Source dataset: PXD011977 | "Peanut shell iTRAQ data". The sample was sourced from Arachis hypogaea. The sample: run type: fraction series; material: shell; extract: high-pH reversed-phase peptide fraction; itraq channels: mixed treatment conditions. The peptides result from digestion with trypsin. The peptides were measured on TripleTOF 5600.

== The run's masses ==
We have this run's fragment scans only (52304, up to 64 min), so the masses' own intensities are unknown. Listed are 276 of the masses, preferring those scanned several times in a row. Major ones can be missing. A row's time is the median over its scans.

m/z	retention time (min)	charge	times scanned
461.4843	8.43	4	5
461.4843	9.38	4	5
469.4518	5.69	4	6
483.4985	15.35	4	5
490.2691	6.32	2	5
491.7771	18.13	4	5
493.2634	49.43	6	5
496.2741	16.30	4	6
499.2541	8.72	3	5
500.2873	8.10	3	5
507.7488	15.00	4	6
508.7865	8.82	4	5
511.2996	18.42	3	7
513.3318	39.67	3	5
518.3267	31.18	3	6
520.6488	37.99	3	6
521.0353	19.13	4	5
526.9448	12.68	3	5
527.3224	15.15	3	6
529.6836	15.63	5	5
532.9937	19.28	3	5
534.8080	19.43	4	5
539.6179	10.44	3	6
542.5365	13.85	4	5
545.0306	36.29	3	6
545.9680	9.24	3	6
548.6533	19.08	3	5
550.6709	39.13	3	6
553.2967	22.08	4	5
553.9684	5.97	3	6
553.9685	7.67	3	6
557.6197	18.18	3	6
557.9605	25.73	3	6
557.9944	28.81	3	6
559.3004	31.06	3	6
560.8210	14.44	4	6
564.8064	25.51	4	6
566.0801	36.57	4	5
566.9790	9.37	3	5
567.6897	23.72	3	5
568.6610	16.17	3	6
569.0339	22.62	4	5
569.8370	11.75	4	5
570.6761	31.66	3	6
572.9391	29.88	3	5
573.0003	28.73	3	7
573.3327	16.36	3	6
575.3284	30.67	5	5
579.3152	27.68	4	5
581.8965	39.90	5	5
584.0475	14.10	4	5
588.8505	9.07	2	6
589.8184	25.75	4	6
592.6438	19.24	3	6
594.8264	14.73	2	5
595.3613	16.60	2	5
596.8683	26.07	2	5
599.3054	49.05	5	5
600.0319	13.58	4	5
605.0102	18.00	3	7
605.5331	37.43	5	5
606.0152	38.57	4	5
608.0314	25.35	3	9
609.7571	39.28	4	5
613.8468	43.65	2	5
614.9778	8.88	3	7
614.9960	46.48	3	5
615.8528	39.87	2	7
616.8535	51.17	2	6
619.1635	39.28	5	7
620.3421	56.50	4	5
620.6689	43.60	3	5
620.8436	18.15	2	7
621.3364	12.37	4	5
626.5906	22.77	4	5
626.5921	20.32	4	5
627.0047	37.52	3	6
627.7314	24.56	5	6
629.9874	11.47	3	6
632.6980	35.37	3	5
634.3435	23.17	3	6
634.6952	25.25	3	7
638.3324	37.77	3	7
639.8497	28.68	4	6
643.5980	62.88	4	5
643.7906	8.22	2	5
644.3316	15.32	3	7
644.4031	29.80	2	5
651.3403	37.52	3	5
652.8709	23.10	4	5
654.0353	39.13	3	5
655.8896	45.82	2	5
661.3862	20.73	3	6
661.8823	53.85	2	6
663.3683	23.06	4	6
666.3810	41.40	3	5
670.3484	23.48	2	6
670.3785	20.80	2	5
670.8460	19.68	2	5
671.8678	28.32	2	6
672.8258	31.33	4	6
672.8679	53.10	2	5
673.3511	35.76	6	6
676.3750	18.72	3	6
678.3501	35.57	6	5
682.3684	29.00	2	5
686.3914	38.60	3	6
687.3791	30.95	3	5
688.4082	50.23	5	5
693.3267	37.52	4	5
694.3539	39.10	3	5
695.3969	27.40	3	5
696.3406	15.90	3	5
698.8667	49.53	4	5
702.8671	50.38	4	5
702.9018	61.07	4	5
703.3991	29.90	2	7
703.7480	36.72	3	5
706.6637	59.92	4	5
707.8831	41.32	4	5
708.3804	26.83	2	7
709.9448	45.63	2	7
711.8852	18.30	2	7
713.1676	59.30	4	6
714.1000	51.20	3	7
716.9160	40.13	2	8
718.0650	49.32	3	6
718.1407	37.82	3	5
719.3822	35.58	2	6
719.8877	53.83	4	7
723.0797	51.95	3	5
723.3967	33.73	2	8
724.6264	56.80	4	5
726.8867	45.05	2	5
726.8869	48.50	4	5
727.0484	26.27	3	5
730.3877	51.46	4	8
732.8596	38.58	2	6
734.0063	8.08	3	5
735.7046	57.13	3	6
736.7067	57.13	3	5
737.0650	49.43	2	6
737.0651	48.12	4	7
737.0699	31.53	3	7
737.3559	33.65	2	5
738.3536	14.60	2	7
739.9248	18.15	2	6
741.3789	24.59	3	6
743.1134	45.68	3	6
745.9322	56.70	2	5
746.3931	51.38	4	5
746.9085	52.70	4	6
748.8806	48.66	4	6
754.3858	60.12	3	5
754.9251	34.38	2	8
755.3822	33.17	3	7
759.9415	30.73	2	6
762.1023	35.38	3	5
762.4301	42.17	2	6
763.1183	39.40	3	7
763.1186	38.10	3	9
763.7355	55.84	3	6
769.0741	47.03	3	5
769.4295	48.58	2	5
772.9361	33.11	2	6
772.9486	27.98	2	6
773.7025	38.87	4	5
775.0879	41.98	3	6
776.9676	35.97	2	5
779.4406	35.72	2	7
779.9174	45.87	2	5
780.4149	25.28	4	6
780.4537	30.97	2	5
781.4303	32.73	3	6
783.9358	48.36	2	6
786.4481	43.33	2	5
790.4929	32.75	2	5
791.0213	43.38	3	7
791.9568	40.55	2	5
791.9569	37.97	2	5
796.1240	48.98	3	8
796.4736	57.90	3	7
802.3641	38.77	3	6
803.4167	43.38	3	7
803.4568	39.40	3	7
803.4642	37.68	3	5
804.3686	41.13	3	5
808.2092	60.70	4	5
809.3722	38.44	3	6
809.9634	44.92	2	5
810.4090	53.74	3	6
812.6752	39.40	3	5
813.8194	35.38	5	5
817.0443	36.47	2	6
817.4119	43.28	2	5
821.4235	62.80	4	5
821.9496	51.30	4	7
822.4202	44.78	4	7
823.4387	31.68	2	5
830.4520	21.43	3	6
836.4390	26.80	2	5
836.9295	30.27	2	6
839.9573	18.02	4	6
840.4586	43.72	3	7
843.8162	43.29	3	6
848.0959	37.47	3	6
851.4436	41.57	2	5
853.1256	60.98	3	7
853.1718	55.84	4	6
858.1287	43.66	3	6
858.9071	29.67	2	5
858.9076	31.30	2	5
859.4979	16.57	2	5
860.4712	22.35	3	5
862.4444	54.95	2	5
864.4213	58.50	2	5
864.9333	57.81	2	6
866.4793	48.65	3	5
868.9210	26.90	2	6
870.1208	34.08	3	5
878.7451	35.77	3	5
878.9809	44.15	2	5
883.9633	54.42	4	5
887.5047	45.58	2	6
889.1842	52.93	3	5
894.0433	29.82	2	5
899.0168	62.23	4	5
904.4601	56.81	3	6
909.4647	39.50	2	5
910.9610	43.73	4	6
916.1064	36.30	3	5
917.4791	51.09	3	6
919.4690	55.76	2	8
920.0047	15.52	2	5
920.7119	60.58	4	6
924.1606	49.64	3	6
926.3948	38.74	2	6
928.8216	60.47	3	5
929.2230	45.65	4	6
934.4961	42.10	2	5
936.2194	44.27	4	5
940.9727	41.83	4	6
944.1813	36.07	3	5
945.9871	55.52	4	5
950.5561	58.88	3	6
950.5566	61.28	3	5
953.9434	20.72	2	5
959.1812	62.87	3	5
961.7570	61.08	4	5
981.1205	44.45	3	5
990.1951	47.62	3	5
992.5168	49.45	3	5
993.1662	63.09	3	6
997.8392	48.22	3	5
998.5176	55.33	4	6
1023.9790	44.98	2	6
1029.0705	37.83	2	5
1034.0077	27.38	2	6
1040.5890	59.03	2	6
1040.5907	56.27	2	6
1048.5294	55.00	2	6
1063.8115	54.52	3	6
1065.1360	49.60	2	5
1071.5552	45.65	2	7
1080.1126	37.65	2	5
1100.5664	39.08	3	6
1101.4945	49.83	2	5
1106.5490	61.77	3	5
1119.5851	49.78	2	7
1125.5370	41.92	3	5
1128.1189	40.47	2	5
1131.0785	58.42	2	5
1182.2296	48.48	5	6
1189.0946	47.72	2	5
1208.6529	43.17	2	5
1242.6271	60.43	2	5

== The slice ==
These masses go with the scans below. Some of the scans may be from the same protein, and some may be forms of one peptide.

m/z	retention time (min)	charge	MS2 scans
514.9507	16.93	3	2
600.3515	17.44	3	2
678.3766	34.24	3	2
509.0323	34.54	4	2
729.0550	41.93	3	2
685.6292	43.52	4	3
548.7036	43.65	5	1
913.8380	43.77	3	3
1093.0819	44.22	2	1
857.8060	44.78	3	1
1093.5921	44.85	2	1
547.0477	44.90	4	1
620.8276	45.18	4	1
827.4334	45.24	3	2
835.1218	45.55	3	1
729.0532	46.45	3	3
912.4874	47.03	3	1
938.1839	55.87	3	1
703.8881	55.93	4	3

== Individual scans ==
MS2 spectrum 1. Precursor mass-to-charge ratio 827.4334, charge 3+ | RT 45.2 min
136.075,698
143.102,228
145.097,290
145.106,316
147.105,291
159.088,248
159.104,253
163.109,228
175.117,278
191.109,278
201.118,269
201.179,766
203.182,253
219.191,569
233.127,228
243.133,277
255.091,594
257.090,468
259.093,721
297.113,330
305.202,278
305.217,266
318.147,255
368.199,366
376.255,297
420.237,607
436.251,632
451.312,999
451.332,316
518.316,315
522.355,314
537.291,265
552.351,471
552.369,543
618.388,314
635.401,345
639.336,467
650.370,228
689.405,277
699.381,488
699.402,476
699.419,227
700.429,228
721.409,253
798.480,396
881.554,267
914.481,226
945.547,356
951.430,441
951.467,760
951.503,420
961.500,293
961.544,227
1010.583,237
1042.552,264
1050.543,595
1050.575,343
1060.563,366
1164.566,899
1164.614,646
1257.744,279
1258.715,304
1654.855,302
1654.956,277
Proposed peptides:
1. [+304.2054]-MTLADDVNLEEFVM[+15.9949]TK[+304.2054], 99%
Ions assigned: 436.251 = b1, 451.312 = y1, 537.291 = b2, 552.369 = y2, 635.401 = y3-CH4SO, 699.402 = y3, 721.409 = b4, 798.480 = y4, 945.547 = y5, 951.467 = b6, 1010.583 = y6-CH4SO, 1050.543 = b7, 1164.566 = b8

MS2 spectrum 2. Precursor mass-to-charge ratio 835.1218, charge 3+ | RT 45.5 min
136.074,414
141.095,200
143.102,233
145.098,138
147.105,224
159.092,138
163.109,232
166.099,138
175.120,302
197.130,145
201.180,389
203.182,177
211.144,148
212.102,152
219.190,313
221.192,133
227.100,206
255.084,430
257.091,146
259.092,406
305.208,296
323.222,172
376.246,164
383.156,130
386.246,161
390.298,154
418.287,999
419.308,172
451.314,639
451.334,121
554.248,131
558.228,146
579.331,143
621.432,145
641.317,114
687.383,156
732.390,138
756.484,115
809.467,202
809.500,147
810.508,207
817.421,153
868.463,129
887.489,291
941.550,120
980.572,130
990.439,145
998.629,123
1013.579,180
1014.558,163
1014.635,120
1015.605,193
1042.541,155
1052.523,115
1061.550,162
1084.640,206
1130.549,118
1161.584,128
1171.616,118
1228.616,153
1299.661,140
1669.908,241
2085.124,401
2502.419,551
Proposed peptides: unassigned

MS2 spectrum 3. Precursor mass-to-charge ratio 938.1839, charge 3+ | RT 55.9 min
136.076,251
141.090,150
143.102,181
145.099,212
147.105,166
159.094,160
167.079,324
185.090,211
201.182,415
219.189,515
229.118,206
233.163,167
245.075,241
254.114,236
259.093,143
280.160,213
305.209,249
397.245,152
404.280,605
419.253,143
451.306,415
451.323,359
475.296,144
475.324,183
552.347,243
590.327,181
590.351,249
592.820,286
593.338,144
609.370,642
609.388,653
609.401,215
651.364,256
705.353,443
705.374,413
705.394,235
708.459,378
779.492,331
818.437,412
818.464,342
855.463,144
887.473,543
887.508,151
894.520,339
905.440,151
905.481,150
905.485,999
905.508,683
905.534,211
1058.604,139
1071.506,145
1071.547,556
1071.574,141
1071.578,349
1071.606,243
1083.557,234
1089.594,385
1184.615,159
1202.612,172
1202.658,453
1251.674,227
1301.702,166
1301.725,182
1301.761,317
Proposed peptides:
1. [+304.2054]-VADDLSPSIVFIDEIDAVGTK[+304.2054], 99%
Ions assigned: 397.245 = int. PSIV, 404.280 = b1, 451.323 = y1, 475.324 = b2, 590.351 = b3, 609.388 = y3, 705.374 = b4, 708.459 = y4, 779.492 = y5, 818.464 = b5, 887.473 = b6-H2O, 894.520 = y6, 905.485 = b6, 1071.574 = b8-H2O, 1202.658 = b9, 1251.674 = y9, 1301.725 = b10

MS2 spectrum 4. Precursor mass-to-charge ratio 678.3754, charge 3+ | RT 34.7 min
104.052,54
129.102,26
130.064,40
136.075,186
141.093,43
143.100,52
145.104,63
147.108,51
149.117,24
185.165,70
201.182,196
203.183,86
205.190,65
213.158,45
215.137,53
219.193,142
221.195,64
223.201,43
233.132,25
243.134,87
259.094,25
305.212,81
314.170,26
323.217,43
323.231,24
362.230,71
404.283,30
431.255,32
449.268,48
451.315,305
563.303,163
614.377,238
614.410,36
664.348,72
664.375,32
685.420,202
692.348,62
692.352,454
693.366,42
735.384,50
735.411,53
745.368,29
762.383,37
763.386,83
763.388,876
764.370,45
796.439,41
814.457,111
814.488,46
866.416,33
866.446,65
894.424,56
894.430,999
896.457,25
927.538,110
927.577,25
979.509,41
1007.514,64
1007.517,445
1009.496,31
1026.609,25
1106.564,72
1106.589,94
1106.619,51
Proposed peptides:
1. [+304.2054]-GSNEAMLVIEAYK[+304.2054], 99%
Ions assigned: 104.052 = immonium M, 136.075 = immonium Y, 185.165 = int. LV-CO, 213.158 = int. LV, 215.137 = int. IE-CO, 243.134 = int. IE, 305.212 = intact tag, 314.170 = int. IEA, 362.230 = b1, 431.255 = b2-H2O, 449.268 = b2, 451.315 = y1, 563.303 = b3, 614.377 = y2, 685.420 = y3, 692.352 = b4, 745.368 = b5-H2O, 763.388 = b5, 796.439 = y4-H2O, 814.457 = y4, 894.430 = b6, 927.538 = y5, 1007.514 = b7, 1026.609 = y6, 1106.589 = b8

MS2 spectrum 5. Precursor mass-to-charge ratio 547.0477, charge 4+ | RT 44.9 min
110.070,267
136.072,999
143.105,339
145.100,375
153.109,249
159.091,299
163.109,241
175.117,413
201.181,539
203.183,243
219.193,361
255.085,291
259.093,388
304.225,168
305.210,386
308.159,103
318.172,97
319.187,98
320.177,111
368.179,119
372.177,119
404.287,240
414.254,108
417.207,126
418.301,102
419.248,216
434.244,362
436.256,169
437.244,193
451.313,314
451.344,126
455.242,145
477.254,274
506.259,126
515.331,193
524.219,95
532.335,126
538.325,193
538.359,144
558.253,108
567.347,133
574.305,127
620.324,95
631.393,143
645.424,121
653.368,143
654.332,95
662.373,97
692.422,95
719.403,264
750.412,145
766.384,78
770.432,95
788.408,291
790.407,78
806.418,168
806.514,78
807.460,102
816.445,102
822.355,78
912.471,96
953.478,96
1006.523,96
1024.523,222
Proposed peptides:
1. [+304.2054]-ELDGSFAFVVYDSK[+304.2054], 90%
Ions assigned: 305.210 = intact tag, 451.313 = y1, 538.359 = y2, 653.368 = y3, 662.373 = b3, 788.408 = b5-H2O, 806.418 = b5, 816.445 = y4, 953.478 = b6, 1006.523 = b7-H2O, 1024.523 = b7

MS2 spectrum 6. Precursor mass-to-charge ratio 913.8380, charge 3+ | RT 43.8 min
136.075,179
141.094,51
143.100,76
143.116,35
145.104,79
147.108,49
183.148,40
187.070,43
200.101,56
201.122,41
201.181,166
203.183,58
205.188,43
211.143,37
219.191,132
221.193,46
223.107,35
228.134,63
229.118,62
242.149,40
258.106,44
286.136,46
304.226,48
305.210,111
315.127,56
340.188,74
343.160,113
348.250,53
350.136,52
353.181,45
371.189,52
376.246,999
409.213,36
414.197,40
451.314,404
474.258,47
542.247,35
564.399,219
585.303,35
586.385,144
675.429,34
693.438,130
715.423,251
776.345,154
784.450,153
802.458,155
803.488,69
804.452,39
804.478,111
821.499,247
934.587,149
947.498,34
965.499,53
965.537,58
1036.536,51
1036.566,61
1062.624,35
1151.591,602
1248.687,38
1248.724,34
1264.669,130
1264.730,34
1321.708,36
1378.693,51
Proposed peptides:
1. [+304.2054]-APLESYADIGGLDAQIQEIK[+304.2054], 99%
Ions assigned: 136.075 = immonium Y, 183.148 = int. PL-CO, 187.070 = int. AD, 200.101 = int. AQ, 201.122 = int. DI-CO, 211.143 = int. PL, 228.134 = int. IGG, 229.118 = int. DI, 242.149 = int. QI, 258.106 = int. QE, 286.136 = int. DIG, 305.210 = intact tag, 315.127 = int. DAQ, 340.188 = int. PLE, 343.160 = int. DIGG, 348.250 = a1, 350.136 = int. YAD, 353.181 = int. IQE-H2O, 371.189 = int. IQE, 376.246 = b1, 451.314 = y1, 564.399 = y2, 586.385 = b3, 675.429 = y3-H2O, 693.438 = y3, 715.423 = b4, 784.450 = b5-H2O, 802.458 = b5, 803.488 = y4-H2O, 804.478 = y4-NH3, 821.499 = y4, 934.587 = y5, 947.498 = b6-H2O, 965.537 = b6, 1036.566 = b7, 1151.591 = b8, 1248.724 = y8, 1264.669 = b9, 1321.708 = b10, 1378.693 = b11

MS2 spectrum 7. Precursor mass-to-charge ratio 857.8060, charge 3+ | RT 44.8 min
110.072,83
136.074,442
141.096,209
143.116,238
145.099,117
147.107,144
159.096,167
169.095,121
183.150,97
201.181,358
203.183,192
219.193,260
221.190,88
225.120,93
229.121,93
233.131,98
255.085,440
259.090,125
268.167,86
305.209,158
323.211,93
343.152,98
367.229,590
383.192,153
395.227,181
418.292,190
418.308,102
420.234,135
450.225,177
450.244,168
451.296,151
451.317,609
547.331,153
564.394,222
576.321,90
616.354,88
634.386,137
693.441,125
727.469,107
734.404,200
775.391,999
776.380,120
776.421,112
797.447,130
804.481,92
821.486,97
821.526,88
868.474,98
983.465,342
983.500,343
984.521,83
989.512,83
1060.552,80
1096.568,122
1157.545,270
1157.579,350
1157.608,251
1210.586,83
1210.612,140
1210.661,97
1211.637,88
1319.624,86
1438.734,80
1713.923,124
Against scan 6, the neutral mass is about 168.10 Da lighter. The peaks in common include that scan's y1, y2, y3 and y4. Moved by the same mass: scan 6's b3 to 418.292 (b1 here), b4 to 547.331 (b2 here), b6 to 797.447 (b4 here), b7 to 868.474 (b5 here), b8 to 983.500 (b6 here).
Proposed peptides:
1. [+304.2054]-LESYADIGGLDAQIQEIK[+304.2054], 99%
Ions assigned: 136.074 = immonium Y, 305.209 = intact tag, 418.292 = b1, 451.317 = y1, 547.331 = b2, 564.394 = y2, 616.354 = b3-H2O, 693.441 = y3, 797.447 = b4, 804.481 = y4-NH3, 821.486 = y4, 868.474 = b5, 983.500 = b6, 1096.568 = b7, 1210.612 = b9, 1438.734 = b11

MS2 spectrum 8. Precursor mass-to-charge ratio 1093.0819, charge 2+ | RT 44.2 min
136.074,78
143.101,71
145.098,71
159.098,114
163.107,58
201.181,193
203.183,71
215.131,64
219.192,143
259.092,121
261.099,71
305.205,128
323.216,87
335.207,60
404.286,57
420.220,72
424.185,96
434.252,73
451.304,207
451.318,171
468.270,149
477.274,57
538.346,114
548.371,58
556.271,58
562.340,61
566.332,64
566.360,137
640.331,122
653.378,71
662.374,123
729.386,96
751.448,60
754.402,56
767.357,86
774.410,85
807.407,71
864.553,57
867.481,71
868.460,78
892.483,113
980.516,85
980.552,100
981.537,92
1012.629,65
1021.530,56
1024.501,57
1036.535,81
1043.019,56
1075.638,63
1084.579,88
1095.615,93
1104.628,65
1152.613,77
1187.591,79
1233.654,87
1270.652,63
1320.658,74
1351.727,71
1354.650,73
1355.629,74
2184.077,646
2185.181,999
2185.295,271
The same neutral mass as scan 5, in a different charge state. The peaks in common include scan 5's b3, y1, y2 and y3.
Proposed peptides:
1. [+304.2054]-ELDGSFAFVVYDSK[+304.2054], 90%
Ions assigned: 136.074 = immonium Y, 434.252 = b1, 451.318 = y1, 538.346 = y2, 653.378 = y3, 662.374 = b3, 1084.579 = parent-NH3^2, 1270.652 = b9, 1351.727 = b10-H2O

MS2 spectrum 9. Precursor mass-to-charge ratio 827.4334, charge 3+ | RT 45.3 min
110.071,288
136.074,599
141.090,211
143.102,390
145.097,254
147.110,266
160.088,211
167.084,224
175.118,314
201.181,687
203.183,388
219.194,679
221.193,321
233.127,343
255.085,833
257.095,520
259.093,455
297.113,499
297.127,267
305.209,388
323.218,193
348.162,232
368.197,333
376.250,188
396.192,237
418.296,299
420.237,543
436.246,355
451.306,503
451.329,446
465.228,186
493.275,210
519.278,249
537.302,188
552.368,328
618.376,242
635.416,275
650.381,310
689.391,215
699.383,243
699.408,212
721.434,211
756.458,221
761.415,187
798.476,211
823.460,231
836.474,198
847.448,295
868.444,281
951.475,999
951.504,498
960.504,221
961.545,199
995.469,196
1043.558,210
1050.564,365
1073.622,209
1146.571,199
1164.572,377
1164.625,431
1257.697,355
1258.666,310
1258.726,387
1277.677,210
Same precursor as scan 1 and at about the same time. Recurring here: scan 1's b1, b2, b6, b7, b8, y2, y3 and y4.
Proposed peptides:
1. [+304.2054]-MTLADDVNLEEFVM[+15.9949]TK[+304.2054], 99%
Ions assigned: 436.246 = b1, 537.302 = b2, 552.368 = y2, 650.381 = b3, 699.408 = y3, 721.434 = b4, 798.476 = y4, 951.475 = b6, 1050.564 = b7, 1146.571 = b8-H2O, 1164.572 = b8, 1277.677 = b9

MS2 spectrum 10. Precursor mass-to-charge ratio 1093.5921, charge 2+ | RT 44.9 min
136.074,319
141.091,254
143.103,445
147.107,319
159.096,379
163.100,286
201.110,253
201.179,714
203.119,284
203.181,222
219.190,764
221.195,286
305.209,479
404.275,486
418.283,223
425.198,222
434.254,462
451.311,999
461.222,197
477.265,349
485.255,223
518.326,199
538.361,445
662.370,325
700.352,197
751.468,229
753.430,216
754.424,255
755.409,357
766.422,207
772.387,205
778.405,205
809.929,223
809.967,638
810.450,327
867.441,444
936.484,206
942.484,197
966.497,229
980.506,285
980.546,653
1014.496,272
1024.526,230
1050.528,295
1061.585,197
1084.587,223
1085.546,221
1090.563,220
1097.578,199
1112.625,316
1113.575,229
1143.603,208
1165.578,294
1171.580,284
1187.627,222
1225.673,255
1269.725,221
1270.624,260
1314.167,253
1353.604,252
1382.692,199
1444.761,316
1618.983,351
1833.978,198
Proposed peptides:
1. [+304.2054]-ELDGSFAFVVYDSK[+304.2054] picked at isotope +1, 30%
Ions assigned: 136.074 = immonium Y, 305.209 = intact tag, 434.254 = b1, 451.311 = y1, 538.361 = y2, 662.370 = b3, 867.441 = y13-H2O^2, 1024.526 = b7, 1084.587 = parent-NH3^2, 1143.603 = a8, 1171.580 = b8

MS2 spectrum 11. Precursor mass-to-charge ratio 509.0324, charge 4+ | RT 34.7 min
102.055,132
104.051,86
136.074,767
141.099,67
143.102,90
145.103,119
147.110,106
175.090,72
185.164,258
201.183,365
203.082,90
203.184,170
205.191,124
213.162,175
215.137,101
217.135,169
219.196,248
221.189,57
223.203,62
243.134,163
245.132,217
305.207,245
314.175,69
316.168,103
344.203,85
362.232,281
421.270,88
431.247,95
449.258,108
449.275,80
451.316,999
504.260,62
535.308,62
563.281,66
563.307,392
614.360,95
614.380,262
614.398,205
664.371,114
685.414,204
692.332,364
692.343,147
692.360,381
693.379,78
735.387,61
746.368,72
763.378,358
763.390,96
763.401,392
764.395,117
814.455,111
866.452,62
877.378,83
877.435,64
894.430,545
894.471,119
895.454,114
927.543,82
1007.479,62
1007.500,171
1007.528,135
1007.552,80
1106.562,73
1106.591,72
Same neutral mass as scan 4, at another charge and at about the same time. Shared peaks include that scan's b6, b7, b8, y1, y2, y3, y4 and y5.
Proposed peptides:
1. [+304.2054]-GSNEAMLVIEAYK[+304.2054], 99%
Ions assigned: 102.055 = immonium E, 104.051 = immonium M, 136.074 = immonium Y, 175.090 = int. AM-CO, 203.082 = int. AM, 215.137 = int. IE-CO, 217.135 = int. ML-CO, 243.134 = int. IE, 245.132 = int. ML, 316.168 = int. AML, 362.232 = b1, 421.270 = a2, 431.247 = b2-H2O, 449.258 = b2, 451.316 = y1, 535.308 = a3, 563.307 = b3, 614.380 = y2, 685.414 = y3, 692.360 = b4, 735.387 = a5, 746.368 = b5-NH3, 763.390 = b5, 814.455 = y4, 894.430 = b6, 927.543 = y5, 1007.500 = b7, 1106.591 = b8

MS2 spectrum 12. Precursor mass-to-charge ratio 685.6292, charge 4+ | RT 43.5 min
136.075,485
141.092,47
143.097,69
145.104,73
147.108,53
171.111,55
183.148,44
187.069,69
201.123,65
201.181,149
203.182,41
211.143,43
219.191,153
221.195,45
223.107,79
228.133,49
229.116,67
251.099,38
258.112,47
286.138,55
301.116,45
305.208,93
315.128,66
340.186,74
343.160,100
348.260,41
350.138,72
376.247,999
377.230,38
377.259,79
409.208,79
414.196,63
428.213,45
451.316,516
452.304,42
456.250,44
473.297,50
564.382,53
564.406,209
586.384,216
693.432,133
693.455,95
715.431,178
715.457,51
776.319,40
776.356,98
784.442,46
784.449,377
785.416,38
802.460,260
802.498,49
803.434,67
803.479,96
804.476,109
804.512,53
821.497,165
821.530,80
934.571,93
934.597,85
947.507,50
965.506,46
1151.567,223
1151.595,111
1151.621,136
The same neutral mass as scan 6, at another charge and at about the same time. Shared peaks include that scan's b3, b4, b5, b8, y1, y2, y4 and y5.
Proposed peptides:
1. [+304.2054]-APLESYADIGGLDAQIQEIK[+304.2054], 99%
Ions assigned: 136.075 = immonium Y, 171.111 = int. IG, 183.148 = int. PL-CO, 187.069 = int. AD, 201.123 = int. DI-CO, 211.143 = int. PL, 228.133 = int. IGG, 229.116 = int. DI, 286.138 = int. DIG, 315.128 = int. DAQ, 340.186 = int. PLE, 343.160 = int. DIGG, 348.260 = a1, 376.247 = b1, 428.213 = int. LDAQ, 451.316 = y1, 473.297 = b2, 564.406 = y2, 586.384 = b3, 693.455 = y3, 715.431 = b4, 784.449 = b5-H2O, 802.460 = b5, 803.479 = y4-H2O, 804.476 = y4-NH3, 821.497 = y4, 934.597 = y5, 947.507 = b6-H2O, 965.506 = b6, 1151.595 = b8

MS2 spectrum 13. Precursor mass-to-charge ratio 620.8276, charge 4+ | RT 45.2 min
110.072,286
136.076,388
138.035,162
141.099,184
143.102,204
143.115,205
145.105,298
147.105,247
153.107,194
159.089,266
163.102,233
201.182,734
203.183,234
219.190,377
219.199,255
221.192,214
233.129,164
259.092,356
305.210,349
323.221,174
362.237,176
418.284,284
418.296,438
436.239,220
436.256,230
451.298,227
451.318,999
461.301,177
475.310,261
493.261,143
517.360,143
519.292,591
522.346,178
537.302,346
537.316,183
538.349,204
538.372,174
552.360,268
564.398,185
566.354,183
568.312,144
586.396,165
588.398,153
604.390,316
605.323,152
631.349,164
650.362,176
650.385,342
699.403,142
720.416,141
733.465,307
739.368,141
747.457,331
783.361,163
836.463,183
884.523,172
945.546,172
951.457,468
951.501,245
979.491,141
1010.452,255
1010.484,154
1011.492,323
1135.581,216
Same neutral mass as scan 1, at another charge and at about the same time. The peaks in common include that scan's b1, b2, b6, y1, y2, y3 and y5.
Proposed peptides:
1. [+304.2054]-MTLADDVNLEEFVM[+15.9949]TK[+304.2054], 99%
Ions assigned: 436.256 = b1, 451.318 = y1, 519.292 = b2-H2O, 537.302 = b2, 552.360 = y2, 650.385 = b3, 699.403 = y3, 836.463 = b5, 945.546 = y5, 951.457 = b6

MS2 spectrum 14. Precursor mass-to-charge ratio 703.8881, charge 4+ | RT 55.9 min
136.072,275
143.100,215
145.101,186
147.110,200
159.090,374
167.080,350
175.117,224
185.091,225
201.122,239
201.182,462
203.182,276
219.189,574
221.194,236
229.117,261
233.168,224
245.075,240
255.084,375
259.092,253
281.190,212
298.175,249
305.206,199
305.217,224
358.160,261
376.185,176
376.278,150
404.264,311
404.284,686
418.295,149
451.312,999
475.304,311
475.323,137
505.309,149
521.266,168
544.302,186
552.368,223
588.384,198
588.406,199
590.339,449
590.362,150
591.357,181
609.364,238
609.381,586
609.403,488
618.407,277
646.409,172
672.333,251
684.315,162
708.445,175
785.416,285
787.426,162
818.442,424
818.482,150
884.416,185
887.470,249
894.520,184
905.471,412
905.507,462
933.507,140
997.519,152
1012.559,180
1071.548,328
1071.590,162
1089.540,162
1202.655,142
Same neutral mass as scan 3, in a different charge state and at about the same time. Recurring here: that scan's b2, b3, b6, b9, y1, y3, y4 and y6.
Proposed peptides:
1. [+304.2054]-VADDLSPSIVFIDEIDAVGTK[+304.2054], 99%
Ions assigned: 298.175 = int. LSP, 358.160 = int. IDE, 376.185 = int. FID, 376.278 = a1, 404.284 = b1, 451.312 = y1, 475.323 = b2, 552.368 = y2, 590.339 = b3, 609.381 = y3, 708.445 = y4, 818.442 = b5, 887.470 = b6-H2O, 894.520 = y6, 905.471 = b6, 1071.548 = b8-H2O, 1202.655 = b9

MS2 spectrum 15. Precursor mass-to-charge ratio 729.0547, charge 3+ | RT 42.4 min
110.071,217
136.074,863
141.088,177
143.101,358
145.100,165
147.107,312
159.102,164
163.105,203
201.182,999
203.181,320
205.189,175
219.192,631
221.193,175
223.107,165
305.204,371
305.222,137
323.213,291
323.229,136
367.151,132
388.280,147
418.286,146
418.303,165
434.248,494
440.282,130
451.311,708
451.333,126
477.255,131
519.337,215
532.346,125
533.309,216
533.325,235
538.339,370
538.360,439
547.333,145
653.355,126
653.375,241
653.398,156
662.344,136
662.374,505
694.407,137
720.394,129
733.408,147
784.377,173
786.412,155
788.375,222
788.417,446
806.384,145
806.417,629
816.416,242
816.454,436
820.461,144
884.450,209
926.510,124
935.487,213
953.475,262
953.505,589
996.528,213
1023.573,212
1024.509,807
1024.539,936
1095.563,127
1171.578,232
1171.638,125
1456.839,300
The same neutral mass as scan 8, at another charge, but 2 min earlier. Shared peaks include scan 8's b1, b3, y1 and y3.
Proposed peptides:
1. [+304.2054]-ELDGSFAFVVYDSK[+304.2054], 99%
Ions assigned: 136.074 = immonium Y, 434.248 = b1, 451.311 = y1, 519.337 = a2, 538.360 = y2, 547.333 = b2, 653.375 = y3, 662.374 = b3, 788.417 = b5-H2O, 806.417 = b5, 816.454 = y4, 935.487 = b6-H2O, 953.475 = b6, 996.528 = a7, 1024.539 = b7, 1171.578 = b8

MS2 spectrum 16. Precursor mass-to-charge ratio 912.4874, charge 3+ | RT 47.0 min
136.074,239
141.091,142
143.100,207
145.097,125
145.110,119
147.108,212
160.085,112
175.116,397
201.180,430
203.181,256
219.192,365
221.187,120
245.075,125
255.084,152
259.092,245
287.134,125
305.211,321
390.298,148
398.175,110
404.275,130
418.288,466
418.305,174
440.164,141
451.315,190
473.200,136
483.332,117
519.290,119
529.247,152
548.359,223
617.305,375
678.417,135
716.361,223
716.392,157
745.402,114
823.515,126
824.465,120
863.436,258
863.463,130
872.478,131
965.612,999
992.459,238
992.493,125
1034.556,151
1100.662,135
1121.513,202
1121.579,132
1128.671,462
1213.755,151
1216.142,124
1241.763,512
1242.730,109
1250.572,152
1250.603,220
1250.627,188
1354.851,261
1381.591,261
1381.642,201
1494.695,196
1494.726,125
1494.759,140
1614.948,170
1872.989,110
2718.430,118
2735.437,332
Proposed peptides:
1. [+304.2054]-IK[+304.2054]DYLLMEEEFVANQER, 99%
Ions assigned: 136.074 = immonium Y, 175.116 = y1, 259.092 = int. EE, 287.134 = y2-NH3, 305.211 = intact tag, 390.298 = a1, 418.288 = b1, 617.305 = y5, 716.361 = y6, 863.436 = y7, 872.478 = b9^2, 965.612 = b3, 992.493 = y8, 1121.513 = y9, 1128.671 = b4, 1241.763 = b5, 1250.572 = y10, 1354.851 = b6, 1381.591 = y11, 1494.695 = y12, 1614.948 = b8, 1872.989 = b10, 2735.437 = parent

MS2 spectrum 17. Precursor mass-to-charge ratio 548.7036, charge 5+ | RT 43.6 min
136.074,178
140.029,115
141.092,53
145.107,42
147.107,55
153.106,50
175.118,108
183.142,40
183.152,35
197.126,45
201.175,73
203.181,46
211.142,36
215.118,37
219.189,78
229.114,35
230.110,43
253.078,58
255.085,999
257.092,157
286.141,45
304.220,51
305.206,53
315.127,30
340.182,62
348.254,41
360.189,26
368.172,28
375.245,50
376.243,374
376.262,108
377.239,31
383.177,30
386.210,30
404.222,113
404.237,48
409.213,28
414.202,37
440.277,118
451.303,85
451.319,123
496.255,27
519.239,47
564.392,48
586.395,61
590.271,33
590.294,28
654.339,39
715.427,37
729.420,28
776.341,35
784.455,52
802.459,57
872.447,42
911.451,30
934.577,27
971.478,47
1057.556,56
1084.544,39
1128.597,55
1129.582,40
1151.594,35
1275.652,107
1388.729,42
Same neutral mass as scan 12, in a different charge state and at about the same time. Shared peaks include that scan's b1, b3, b4, b5, b8, y1, y2 and y5.
Proposed peptides:
1. [+304.2054]-APLESYADIGGLDAQIQEIK[+304.2054], 90%
Ions assigned: 136.074 = immonium Y, 286.141 = int. DIG, 315.127 = int. DAQ, 348.254 = a1, 376.243 = b1, 451.319 = y1, 564.392 = y2, 586.395 = b3, 715.427 = b4, 729.420 = y11-H2O^2, 784.455 = b5-H2O, 802.459 = b5, 934.577 = y5, 1151.594 = b8

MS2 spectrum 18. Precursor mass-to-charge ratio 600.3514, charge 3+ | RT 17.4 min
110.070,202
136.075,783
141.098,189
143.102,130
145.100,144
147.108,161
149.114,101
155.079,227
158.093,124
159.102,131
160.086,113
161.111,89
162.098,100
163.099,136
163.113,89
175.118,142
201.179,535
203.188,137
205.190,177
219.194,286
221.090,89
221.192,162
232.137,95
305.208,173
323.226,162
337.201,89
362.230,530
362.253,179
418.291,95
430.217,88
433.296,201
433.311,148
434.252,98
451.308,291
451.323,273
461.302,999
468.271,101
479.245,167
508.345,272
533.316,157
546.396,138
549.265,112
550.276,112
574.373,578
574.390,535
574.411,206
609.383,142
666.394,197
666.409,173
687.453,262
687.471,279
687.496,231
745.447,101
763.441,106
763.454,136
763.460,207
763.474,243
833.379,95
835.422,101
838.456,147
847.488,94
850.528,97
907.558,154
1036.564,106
Proposed peptides:
1. [+304.2054]-GVILYGEPGTGK[+304.2054], 99%
Ions assigned: 136.075 = immonium Y, 362.230 = b1, 433.311 = a2, 451.323 = y1, 461.302 = b2, 508.345 = y2, 546.396 = a3, 574.390 = b3, 609.383 = y3, 666.409 = y4, 687.471 = b4, 745.447 = y5-H2O, 763.460 = y5, 850.528 = b5, 907.558 = b6

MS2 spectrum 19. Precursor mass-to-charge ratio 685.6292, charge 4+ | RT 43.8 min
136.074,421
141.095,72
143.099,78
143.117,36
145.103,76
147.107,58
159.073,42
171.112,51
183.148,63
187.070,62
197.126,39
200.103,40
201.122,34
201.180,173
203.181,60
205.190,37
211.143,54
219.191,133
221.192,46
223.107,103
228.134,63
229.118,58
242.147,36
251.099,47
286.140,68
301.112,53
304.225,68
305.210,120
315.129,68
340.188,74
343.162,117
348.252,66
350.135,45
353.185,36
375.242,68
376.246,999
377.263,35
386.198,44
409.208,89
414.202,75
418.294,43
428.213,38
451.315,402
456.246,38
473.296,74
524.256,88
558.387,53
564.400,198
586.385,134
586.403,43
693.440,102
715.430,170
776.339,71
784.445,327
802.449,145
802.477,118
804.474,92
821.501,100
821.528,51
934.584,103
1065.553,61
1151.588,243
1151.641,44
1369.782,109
The same precursor as scan 12 and at about the same time. The peaks in common include scan 12's b4, b5, b8, y1, y2, y3, y4 and y5.
Proposed peptides:
1. [+304.2054]-APLESYADIGGLDAQIQEIK[+304.2054], 99%
Ions assigned: 136.074 = immonium Y, 143.117 = int. IG-CO, 171.112 = int. IG, 183.148 = int. PL-CO, 187.070 = int. AD, 200.103 = int. AQ, 201.122 = int. DI-CO, 211.143 = int. PL, 228.134 = int. IGG, 229.118 = int. DI, 242.147 = int. QI, 286.140 = int. DIG, 305.210 = intact tag, 315.129 = int. DAQ, 340.188 = int. PLE, 343.162 = int. DIGG, 348.252 = a1, 350.135 = int. YAD, 376.246 = b1, 428.213 = int. LDAQ, 451.315 = y1, 473.296 = b2, 558.387 = a3, 564.400 = y2, 586.385 = b3, 693.440 = y3, 715.430 = b4, 784.445 = b5-H2O, 802.449 = b5, 804.474 = y4-NH3, 821.501 = y4, 934.584 = y5, 1151.588 = b8

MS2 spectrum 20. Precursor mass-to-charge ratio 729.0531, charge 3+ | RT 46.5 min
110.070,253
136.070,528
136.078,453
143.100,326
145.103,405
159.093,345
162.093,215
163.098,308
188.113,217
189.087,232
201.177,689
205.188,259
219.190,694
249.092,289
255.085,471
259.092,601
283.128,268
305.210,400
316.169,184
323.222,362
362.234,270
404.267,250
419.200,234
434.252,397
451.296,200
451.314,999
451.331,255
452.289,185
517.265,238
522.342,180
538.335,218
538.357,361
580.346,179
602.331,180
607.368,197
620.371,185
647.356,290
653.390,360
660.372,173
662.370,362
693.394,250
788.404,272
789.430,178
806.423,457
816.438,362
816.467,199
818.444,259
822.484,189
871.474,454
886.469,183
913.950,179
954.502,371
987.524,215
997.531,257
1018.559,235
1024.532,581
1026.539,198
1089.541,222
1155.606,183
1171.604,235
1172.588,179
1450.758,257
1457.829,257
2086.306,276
Same precursor as scan 15, but 4 min later. Shared peaks include scan 15's b3, b5, b7, b8, y1, y2, y3 and y4.
Proposed peptides:
1. [+304.2054]-ELDGSFAFVVYDSK[+304.2054], 99%
Ions assigned: 136.078 = immonium Y, 434.252 = b1, 451.314 = y1, 538.357 = y2, 653.390 = y3, 662.370 = b3, 788.404 = b5-H2O, 806.423 = b5, 816.438 = y4, 1024.532 = b7, 1171.604 = b8

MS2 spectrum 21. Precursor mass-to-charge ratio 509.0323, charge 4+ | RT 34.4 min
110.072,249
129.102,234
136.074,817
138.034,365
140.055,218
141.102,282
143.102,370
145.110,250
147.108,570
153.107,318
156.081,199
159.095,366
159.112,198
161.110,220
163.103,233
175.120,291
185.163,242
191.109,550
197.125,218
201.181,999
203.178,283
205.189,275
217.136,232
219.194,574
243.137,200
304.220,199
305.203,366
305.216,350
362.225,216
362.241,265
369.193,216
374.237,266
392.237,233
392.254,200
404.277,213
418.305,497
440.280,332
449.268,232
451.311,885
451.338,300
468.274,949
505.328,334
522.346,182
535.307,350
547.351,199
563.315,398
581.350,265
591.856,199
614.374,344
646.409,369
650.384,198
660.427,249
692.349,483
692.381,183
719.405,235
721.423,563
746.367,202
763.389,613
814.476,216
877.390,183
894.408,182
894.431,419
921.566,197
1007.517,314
Same precursor as scan 11 and at about the same time. The peaks in common include that scan's b2, b3, b4, b5, b6, b7, y1 and y2.
Proposed peptides:
1. [+304.2054]-GSNEAMLVIEAYK[+304.2054], 99%
Ions assigned: 136.074 = immonium Y, 305.216 = intact tag, 449.268 = b2, 451.311 = y1, 535.307 = a3, 563.315 = b3, 614.374 = y2, 692.349 = b4, 746.367 = b5-NH3, 763.389 = b5, 814.476 = y4, 877.390 = b6-NH3, 894.431 = b6, 1007.517 = b7

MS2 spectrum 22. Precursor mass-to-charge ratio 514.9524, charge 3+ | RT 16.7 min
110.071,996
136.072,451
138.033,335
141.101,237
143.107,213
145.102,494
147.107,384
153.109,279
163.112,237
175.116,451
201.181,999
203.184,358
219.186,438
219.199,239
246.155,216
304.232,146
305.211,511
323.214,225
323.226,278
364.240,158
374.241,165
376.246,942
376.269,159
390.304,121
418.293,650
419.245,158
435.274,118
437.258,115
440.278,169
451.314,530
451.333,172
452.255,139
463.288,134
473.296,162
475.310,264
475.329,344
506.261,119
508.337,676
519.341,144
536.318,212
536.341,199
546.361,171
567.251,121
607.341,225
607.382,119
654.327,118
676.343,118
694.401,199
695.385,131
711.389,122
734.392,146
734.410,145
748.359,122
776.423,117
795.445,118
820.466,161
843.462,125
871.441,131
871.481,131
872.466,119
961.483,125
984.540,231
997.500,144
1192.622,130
Proposed peptides:
1. [+304.2054]-AVAN[+0.9840]STSATFLR, 90%
Ions assigned: 175.116 = y1, 376.246 = b1, 435.274 = y3, 475.310 = b2, 536.318 = y4, 546.361 = b3, 694.401 = y6, 795.445 = y7, 997.500 = y9

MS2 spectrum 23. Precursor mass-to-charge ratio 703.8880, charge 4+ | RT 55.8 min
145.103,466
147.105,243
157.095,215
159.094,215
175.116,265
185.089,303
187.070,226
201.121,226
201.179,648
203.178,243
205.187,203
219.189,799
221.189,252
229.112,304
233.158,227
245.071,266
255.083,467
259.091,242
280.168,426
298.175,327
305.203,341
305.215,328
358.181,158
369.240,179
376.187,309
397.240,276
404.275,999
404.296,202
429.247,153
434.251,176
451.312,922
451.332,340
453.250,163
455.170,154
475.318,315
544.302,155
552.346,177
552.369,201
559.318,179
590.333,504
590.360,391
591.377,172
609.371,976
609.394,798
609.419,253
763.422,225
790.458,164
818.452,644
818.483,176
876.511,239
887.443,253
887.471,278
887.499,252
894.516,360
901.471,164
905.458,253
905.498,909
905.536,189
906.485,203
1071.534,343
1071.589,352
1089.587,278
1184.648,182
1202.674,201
The same precursor as scan 14 and at about the same time. Shared peaks include that scan's b1, b2, b5, b9, y1, y2, y3 and y6.
Proposed peptides:
1. [+304.2054]-VADDLSPSIVFIDEIDAVGTK[+304.2054], 99%
Ions assigned: 305.203 = y3^2, 305.215 = intact tag, 376.187 = int. FID, 404.275 = b1, 451.312 = y1, 475.318 = b2, 552.369 = y2, 590.360 = b3, 591.377 = y3-H2O, 609.394 = y3, 818.452 = b5, 876.511 = y6-H2O, 887.471 = b6-H2O, 894.516 = y6, 905.498 = b6, 1071.589 = b8-H2O, 1089.587 = b8, 1184.648 = b9-H2O, 1202.674 = b9

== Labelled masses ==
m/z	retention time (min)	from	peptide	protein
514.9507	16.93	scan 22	[+304.2054]-AVAN[+0.9840]STSATFLR	AAA+ ATPase domain-containing protein (A0A445CPZ1)
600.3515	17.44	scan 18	[+304.2054]-GVILYGEPGTGK[+304.2054]	AAA+ ATPase domain-containing protein (A0A445CPZ1)
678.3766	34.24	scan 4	[+304.2054]-GSNEAMLVIEAYK[+304.2054]	DUF3700 domain-containing protein (A0A445BYK5)
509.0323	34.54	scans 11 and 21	[+304.2054]-GSNEAMLVIEAYK[+304.2054]	DUF3700 domain-containing protein (A0A445BYK5)
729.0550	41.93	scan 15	[+304.2054]-ELDGSFAFVVYDSK[+304.2054]	DUF3700 domain-containing protein (A0A445BYK5)
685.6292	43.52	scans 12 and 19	[+304.2054]-APLESYADIGGLDAQIQEIK[+304.2054]	AAA+ ATPase domain-containing protein (A0A445CPZ1)
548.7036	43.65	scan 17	[+304.2054]-APLESYADIGGLDAQIQEIK[+304.2054]	AAA+ ATPase domain-containing protein (A0A445CPZ1)
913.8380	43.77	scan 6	[+304.2054]-APLESYADIGGLDAQIQEIK[+304.2054]	AAA+ ATPase domain-containing protein (A0A445CPZ1)
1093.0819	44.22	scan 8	[+304.2054]-ELDGSFAFVVYDSK[+304.2054]	DUF3700 domain-containing protein (A0A445BYK5)
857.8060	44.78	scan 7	[+304.2054]-LESYADIGGLDAQIQEIK[+304.2054]	AAA+ ATPase domain-containing protein (A0A445CPZ1)
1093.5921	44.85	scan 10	[+304.2054]-ELDGSFAFVVYDSK[+304.2054] picked at isotope +1 (only a guess)	DUF3700 domain-containing protein (A0A445BYK5), if the peptide is right
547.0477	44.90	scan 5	[+304.2054]-ELDGSFAFVVYDSK[+304.2054]	DUF3700 domain-containing protein (A0A445BYK5)
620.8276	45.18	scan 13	[+304.2054]-MTLADDVNLEEFVM[+15.9949]TK[+304.2054]	AAA+ ATPase domain-containing protein (A0A445CPZ1)
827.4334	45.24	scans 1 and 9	[+304.2054]-MTLADDVNLEEFVM[+15.9949]TK[+304.2054]	AAA+ ATPase domain-containing protein (A0A445CPZ1)
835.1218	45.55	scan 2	unassigned	-
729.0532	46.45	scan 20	[+304.2054]-ELDGSFAFVVYDSK[+304.2054]	DUF3700 domain-containing protein (A0A445BYK5)
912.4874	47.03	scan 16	[+304.2054]-IK[+304.2054]DYLLMEEEFVANQER	AAA+ ATPase domain-containing protein (A0A445CPZ1)
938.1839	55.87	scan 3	[+304.2054]-VADDLSPSIVFIDEIDAVGTK[+304.2054]	AAA+ ATPase domain-containing protein (A0A445CPZ1)
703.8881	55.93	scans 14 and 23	[+304.2054]-VADDLSPSIVFIDEIDAVGTK[+304.2054]	AAA+ ATPase domain-containing protein (A0A445CPZ1)

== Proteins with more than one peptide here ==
- Scans 1, 3, 6, 7, 9, 12, 13, 14, 16, 17, 18, 19, 22 and 23: 7 peptides of AAA+ ATPase domain-containing protein (Ahy_A06g027839, A0A445CPZ1). These scans cover residues 74-90, 185-204, 227-238, 244-255, 279-299 and 378-393 of its 446 residues.
- Scans 4, 5, 8, 11, 15, 20 and 21: 2 peptides of DUF3700 domain-containing protein (Ahy_A08g040233, A0A445BYK5). These scans cover residues 103-115 and 131-144 of its 255 residues. Scan 10 may belong here too.